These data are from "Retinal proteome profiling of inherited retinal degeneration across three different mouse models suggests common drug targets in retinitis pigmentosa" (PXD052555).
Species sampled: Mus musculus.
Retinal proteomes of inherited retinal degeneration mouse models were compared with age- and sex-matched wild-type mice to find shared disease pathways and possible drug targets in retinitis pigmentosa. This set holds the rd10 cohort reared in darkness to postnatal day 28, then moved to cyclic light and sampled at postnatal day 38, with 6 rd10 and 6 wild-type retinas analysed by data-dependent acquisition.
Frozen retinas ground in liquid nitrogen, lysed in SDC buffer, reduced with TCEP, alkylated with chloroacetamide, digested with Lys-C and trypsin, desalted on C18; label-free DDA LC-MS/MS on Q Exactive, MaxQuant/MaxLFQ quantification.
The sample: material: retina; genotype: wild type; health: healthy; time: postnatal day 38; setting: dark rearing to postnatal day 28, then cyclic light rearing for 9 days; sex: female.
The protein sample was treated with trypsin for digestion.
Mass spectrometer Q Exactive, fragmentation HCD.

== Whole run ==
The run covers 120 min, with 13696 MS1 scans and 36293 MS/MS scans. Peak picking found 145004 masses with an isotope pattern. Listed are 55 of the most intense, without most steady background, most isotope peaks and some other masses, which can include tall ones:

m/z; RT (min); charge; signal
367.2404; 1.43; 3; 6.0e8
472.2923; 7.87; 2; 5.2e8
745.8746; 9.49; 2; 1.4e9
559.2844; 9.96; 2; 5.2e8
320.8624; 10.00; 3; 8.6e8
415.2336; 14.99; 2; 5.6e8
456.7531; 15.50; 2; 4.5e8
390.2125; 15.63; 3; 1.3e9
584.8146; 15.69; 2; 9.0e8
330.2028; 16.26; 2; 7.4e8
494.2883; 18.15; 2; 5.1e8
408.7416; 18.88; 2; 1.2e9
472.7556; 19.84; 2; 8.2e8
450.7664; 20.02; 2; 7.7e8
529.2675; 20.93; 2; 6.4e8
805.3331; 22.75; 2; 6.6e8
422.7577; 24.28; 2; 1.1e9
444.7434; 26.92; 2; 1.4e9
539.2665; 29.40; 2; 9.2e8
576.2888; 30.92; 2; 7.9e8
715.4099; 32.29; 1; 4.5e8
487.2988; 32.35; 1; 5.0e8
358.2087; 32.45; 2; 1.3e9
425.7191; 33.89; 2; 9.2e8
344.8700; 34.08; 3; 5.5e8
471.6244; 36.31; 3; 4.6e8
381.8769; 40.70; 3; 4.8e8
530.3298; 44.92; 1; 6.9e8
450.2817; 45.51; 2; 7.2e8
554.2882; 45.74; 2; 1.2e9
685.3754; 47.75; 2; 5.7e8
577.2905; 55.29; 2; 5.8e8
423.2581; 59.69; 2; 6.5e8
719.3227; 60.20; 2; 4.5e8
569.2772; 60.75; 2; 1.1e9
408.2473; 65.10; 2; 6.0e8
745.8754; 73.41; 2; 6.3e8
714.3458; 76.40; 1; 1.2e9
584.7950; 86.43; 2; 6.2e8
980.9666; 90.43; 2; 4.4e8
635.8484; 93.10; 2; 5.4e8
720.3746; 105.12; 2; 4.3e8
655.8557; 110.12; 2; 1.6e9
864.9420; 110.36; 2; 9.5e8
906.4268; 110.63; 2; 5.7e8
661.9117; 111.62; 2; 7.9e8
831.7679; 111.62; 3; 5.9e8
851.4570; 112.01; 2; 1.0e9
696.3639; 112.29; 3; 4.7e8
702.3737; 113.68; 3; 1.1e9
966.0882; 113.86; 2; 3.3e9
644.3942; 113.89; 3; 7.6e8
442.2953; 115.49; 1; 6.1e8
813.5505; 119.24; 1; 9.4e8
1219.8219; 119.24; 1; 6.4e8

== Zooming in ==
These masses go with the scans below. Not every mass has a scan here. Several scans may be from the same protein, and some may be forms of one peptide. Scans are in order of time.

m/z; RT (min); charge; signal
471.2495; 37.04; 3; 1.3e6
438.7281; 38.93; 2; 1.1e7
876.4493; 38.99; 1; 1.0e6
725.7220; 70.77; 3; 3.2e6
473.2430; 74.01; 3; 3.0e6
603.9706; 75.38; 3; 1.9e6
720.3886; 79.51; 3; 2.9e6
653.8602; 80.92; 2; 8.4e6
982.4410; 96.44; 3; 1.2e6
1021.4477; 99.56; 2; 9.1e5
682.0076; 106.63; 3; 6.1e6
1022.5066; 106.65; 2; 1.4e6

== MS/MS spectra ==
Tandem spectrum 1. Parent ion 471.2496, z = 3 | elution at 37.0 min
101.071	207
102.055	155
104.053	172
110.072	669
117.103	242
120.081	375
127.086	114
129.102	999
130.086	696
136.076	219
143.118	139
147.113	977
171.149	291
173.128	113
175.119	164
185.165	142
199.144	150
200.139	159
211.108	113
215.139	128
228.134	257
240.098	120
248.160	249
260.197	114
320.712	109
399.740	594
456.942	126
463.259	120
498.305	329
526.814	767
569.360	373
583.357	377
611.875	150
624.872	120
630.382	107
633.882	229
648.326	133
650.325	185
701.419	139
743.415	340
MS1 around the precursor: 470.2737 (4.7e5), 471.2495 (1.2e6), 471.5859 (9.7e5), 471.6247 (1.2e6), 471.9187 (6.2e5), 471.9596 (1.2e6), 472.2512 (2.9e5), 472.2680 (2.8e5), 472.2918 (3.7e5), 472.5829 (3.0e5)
Ions assigned: 147.113 is y1; 260.197 is y2; 498.305 is y4; 463.259 is y8^2; 228.134 is b2; 129.102 is y1-18; 130.086 is y1-17; 648.326 is y11-17^2; 211.108 is b2-17; 200.139 is a2; 101.071 is immonium Q; 102.055 is immonium E; 104.053 is immonium M; 110.072 is immonium H
Candidates:
#1 VQQMAEQVHTLK - good, 90%
Protein: Golgin subfamily A member 2 (Golga2, Q921M4)

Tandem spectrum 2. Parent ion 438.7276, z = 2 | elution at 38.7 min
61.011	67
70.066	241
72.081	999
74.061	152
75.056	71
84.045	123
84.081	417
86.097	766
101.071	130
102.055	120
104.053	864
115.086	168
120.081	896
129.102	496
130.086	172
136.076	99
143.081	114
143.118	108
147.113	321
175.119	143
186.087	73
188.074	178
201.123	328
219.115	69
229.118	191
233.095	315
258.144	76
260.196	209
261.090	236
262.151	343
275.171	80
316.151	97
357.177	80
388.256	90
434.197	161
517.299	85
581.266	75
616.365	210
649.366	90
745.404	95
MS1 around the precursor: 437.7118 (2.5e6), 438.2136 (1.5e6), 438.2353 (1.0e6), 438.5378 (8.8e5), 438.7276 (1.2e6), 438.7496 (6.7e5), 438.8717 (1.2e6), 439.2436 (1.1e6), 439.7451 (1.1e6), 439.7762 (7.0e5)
Ions assigned: 147.113 is y1; 260.196 is y2; 388.256 is y3; 517.299 is y4; 616.365 is y5; 745.404 is y6; 261.090 is b2; 129.102 is y1-18; 130.086 is y1-17; 233.095 is a2; 201.123 is EV-28 internal; 229.118 is EV internal; 357.177 is VEQ internal; 72.081 is immonium V; 84.045 is immonium E-18; 84.081 is immonium K-17; 86.097 is immonium L/I; 101.071 is immonium Q; 102.055 is immonium E; 104.053 is immonium M
Candidates:
#1 MEVEQLK - good, 95%
Protein: Guanine nucleotide-binding protein G(I)/G(S)/G(O) subunit gamma-T2 (Gngt2, Q61017)

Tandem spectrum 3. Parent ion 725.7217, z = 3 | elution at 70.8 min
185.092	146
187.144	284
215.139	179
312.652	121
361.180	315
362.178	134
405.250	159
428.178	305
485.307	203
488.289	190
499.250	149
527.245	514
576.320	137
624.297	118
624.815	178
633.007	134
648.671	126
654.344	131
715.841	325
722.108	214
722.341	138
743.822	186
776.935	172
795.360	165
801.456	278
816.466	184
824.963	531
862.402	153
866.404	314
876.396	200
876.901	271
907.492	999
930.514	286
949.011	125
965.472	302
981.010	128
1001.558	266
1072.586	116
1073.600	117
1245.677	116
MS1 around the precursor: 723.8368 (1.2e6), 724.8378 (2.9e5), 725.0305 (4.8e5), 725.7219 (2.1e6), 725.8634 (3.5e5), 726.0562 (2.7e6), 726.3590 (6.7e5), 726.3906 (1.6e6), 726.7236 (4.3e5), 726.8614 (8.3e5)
Ions assigned: 485.307 is y4; 816.466 is y7; 930.514 is y9; 1001.558 is y10; 1072.586 is y11; 824.963 is y17^2; 185.092 is b2; 428.178 is b4; 527.245 is b5; 624.297 is b6; 499.250 is a5; 405.250 is PPPI internal
Candidates:
#1 PSQDVPPPITAAAGGPPHPQLK - good, 90%
Probable co-eluting peptide: TTPSVVAFTADGER, 2+, precursor 725.86. Ions: 361.180 is y3; 795.360 is y7; 866.404 is y8; 965.472 is y9

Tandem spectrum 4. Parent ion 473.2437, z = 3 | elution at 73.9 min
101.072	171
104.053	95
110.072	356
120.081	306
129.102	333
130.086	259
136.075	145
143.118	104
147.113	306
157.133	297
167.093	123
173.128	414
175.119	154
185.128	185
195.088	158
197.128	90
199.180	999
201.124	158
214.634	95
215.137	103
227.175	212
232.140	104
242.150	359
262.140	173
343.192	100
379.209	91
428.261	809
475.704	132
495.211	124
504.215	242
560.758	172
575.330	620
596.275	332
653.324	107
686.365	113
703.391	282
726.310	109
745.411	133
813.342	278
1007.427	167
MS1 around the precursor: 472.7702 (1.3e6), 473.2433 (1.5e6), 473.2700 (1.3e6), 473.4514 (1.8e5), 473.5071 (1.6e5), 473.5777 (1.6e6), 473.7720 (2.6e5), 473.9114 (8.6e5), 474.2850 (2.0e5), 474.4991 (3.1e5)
Ions assigned: 147.113 is y1; 262.140 is y2; 726.310 is y6; 813.342 is y7; 475.704 is y8^2; 1007.427 is y9; 504.215 is y9^2; 560.758 is y10^2; 596.275 is y11^2; 227.175 is b2; 129.102 is y1-18; 130.086 is y1-17; 495.211 is y9-18^2; 199.180 is a2; 157.133 is IA-28 internal; 167.093 is GH-28 internal; 185.128 is IA internal; 195.088 is GH internal; 242.150 is ALG internal; 379.209 is ALGH internal; 104.053 is immonium M; 110.072 is immonium H; 120.081 is immonium F
Candidates:
#1 IIALGHSGFEMDK - firm, 99%
Protein: 5'-nucleotidase (Nt5e, Q61503)

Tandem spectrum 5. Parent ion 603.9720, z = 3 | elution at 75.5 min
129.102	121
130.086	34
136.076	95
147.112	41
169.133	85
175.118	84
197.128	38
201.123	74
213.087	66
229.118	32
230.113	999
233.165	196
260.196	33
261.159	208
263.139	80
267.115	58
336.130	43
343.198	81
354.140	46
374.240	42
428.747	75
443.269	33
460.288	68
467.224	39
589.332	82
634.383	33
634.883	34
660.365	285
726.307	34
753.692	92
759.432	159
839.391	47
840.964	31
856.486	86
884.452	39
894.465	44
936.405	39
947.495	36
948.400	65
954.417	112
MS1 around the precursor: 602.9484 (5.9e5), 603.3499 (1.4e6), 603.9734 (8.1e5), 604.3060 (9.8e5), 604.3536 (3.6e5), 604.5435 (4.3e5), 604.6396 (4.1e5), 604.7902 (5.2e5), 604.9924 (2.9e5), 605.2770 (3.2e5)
Ions assigned: 175.118 is y1; 460.288 is y4; 589.332 is y5; 660.365 is y6; 759.432 is y7; 856.486 is y8; 428.747 is y8^2; 354.140 is b3; 467.224 is b4; 726.307 is b7; 839.391 is b8; 954.417 is b9; 336.130 is b3-18; 936.405 is b9-18
Candidates:
#1 ESHLSN[Deamidated]GLDPVAETAIR - good, 95%
Protein: Phospholipid transfer protein C2CD2L (C2cd2l, Q80X80)

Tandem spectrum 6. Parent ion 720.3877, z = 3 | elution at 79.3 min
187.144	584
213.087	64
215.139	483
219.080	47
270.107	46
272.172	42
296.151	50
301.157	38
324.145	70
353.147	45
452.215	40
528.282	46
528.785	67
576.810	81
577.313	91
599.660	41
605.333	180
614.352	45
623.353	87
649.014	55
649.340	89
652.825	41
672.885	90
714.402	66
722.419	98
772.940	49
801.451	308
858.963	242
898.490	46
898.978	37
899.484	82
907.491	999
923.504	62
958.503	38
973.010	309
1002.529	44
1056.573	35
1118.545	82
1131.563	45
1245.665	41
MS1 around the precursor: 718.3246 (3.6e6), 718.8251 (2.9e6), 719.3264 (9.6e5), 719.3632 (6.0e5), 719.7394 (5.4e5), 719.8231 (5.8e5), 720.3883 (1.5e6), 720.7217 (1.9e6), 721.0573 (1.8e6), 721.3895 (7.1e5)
Ions assigned: 272.172 is y2; 623.353 is y11^2; 672.885 is y12^2; 722.419 is y13^2; 772.940 is y14^2; 801.451 is y15^2; 858.963 is y16^2; 907.491 is y17^2; 605.333 is y17^3; 973.010 is y18^2; 649.014 is y18^3; 215.139 is b2; 898.490 is y17-18^2; 898.978 is y17-17^2; 187.144 is a2; 213.087 is PD internal; 270.107 is PDG internal
Candidates:
#1 TIMPDGTVVTTVTTVQSRPR - good, 90%
Protein: Phospholipid transfer protein C2CD2L (C2cd2l, Q80X80)

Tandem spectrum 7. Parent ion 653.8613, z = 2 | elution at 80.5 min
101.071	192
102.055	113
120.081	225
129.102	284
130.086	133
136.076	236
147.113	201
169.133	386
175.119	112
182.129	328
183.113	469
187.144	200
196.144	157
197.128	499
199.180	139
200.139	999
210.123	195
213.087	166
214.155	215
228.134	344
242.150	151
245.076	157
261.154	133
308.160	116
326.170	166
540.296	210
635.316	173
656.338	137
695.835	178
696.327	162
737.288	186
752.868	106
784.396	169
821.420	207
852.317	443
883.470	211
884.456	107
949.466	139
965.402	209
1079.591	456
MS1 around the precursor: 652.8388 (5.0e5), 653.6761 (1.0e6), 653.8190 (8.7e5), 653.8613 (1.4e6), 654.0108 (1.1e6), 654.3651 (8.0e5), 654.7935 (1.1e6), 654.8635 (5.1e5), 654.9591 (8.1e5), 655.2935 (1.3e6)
Ions assigned: 147.113 is y1; 656.338 is y6; 784.396 is y7; 883.470 is y8; 1079.591 is y10; 540.296 is y10^2; 228.134 is b2; 129.102 is y1-18; 130.086 is y1-17; 210.123 is b2-18; 308.160 is b3-17; 101.071 is a1; 200.139 is a2; 169.133 is VP-28 internal; 197.128 is VP internal; 120.081 is immonium F; 136.076 is immonium Y
Candidates:
#1 QVPVVQAYAFGK - good, 90%
Protein: 5'-nucleotidase (Nt5e, Q61503)

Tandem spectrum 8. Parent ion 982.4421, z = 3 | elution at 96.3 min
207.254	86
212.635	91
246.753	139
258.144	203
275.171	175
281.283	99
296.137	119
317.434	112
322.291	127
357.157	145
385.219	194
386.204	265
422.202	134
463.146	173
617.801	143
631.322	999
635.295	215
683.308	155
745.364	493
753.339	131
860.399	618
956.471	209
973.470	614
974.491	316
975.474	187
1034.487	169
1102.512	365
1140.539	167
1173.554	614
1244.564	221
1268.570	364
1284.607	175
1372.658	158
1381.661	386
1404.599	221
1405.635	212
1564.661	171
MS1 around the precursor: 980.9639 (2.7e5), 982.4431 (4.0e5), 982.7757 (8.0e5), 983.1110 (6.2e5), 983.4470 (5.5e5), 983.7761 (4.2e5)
Ions assigned: 275.171 is y2; 631.322 is y5; 745.364 is y6; 860.399 is y7; 973.470 is y8; 1102.512 is y9; 1173.554 is y10; 1404.599 is y12; 1564.661 is y13; 296.137 is b3; 1268.570 is b13; 1381.661 is b14; 258.144 is y2-17; 385.219 is y3-18; 386.204 is y3-17; 357.157 is PMQ internal
Candidates:
#1 ASHLGSELGGTEELC[Carbamidomethyl]C[Carbamidomethyl]AAELDNPMQQK - good, 90%
Protein: Phospholipid transfer protein C2CD2L (C2cd2l, Q80X80)

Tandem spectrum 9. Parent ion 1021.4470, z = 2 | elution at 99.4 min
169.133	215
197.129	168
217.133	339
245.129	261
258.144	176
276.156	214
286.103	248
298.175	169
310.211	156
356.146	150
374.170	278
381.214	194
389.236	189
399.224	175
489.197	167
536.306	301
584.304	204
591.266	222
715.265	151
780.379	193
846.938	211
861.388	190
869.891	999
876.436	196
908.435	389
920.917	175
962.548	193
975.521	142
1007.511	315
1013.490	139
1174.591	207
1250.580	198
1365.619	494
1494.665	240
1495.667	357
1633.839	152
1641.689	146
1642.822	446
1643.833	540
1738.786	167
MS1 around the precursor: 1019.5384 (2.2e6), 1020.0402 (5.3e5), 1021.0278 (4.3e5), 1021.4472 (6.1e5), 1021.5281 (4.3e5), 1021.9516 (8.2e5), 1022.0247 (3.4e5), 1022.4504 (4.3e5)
Ions assigned: 276.156 is y2; 389.236 is y3; 536.306 is y4; 780.379 is y6; 908.435 is y7; 1007.511 is y8; 1250.580 is y10; 1365.619 is y11; 1494.665 is y12; 1738.786 is y14; 869.891 is y14^2; 258.144 is y2-18; 861.388 is y14-17^2; 286.103 is b3-18; 217.133 is PF-28 internal; 245.129 is PF internal; 374.170 is PFE internal; 489.197 is PFED internal; 1495.667 is y12 M+1
Candidates:
#1 DSTPFEDNEVQDEFLEK - firm, 99%
Protein: Tyrosine-protein kinase BAZ1B (Baz1b, Q9Z277)

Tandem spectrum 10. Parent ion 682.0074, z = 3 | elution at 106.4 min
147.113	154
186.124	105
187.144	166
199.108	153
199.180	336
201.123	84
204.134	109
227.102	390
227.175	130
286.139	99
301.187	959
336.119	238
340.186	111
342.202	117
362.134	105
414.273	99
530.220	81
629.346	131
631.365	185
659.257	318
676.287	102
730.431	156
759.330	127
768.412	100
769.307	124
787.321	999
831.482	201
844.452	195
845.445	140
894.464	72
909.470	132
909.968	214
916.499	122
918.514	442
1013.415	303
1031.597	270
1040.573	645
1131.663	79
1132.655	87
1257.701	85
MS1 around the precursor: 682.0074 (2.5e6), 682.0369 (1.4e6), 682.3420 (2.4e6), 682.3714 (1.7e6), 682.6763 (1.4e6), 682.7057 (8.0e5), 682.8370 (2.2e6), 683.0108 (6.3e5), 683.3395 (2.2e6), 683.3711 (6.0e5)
Ions assigned: 147.113 is y1; 187.144 is y3^2; 631.365 is y5; 730.431 is y6; 831.482 is y7; 918.514 is y8; 1031.597 is y9; 1257.701 is y11; 629.346 is y11^2; 530.220 is b4; 659.257 is b5; 787.321 is b6; 1013.415 is b8; 769.307 is b6-18; 759.330 is a6; 199.108 is PE-28 internal; 199.180 is LI-28 internal; 201.123 is LS internal; 227.102 is PE internal; 227.175 is LI internal; 340.186 is PEL internal
Candidates:
#1 ERDEEQPELSTVEELIK - firm, 99%
Protein: Phospholipid transfer protein C2CD2L (C2cd2l, Q80X80)

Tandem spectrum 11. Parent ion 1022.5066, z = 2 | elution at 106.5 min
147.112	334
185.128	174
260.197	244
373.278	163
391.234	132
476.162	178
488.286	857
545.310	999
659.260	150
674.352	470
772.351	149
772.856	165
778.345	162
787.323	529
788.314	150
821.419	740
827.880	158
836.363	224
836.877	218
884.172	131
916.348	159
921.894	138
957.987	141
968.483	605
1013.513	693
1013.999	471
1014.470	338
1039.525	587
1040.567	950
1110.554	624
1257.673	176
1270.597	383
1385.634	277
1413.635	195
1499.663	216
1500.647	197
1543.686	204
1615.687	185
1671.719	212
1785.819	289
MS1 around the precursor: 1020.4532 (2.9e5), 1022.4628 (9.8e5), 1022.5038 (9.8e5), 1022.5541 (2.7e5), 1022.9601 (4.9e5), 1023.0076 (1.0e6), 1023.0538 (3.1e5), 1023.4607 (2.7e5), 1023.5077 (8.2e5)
The same neutral mass as scan 10, at another charge and at about the same time. The peaks in common include that scan's b5, b6, y1 and y11.
Ions assigned: 147.112 is y1; 260.197 is y2; 373.278 is y3; 1257.673 is y11; 957.987 is y16^2; 659.260 is b5; 787.323 is b6; 1413.635 is b12; 1671.719 is b14; 836.363 is b14^2; 1013.513 is parent-18^2; 1013.999 is parent-17^2
Candidates:
#1 ERDEEQPELSTVEELIK - good, 90%
Protein: Phospholipid transfer protein C2CD2L (C2cd2l, Q80X80)
Probable co-eluting peptide: LATGSDDNC[Carbamidomethyl]AAFFEGPPFK, 2+, precursor 1022.46. Ions: 185.128 is b2; 391.234 is y3; 488.286 is y4; 821.419 is y7; 968.483 is y8; 1110.554 is y10

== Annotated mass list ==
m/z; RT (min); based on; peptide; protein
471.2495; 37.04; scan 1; VQQMAEQVHTLK; Golga2
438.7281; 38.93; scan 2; MEVEQLK; Gngt2
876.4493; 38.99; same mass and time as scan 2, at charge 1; MEVEQLK; Gngt2
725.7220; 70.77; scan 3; PSQDVPPPITAAAGGPPHPQLK; -
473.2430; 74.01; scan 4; IIALGHSGFEMDK; Nt5e
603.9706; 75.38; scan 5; ESHLSN[Deamidated]GLDPVAETAIR; C2cd2l
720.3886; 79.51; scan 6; TIMPDGTVVTTVTTVQSRPR; C2cd2l
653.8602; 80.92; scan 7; QVPVVQAYAFGK; Nt5e
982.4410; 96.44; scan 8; ASHLGSELGGTEELC[Carbamidomethyl]C[Carbamidomethyl]AAELDNPMQQK; C2cd2l
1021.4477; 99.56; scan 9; DSTPFEDNEVQDEFLEK; Baz1b
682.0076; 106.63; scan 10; ERDEEQPELSTVEELIK; C2cd2l
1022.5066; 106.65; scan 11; ERDEEQPELSTVEELIK; C2cd2l

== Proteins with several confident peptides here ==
- Scans 4 and 7: 2 peptides of 5'-nucleotidase (Nt5e, Q61503). These scans cover residues 217-229 and 276-287 of its 576 residues.
- Scans 5, 6, 8, 10 and 11: 4 peptides of Phospholipid transfer protein C2CD2L (C2cd2l, Q80X80). These scans cover residues 227-243, 295-321, 438-457 and 498-514 of its 706 residues.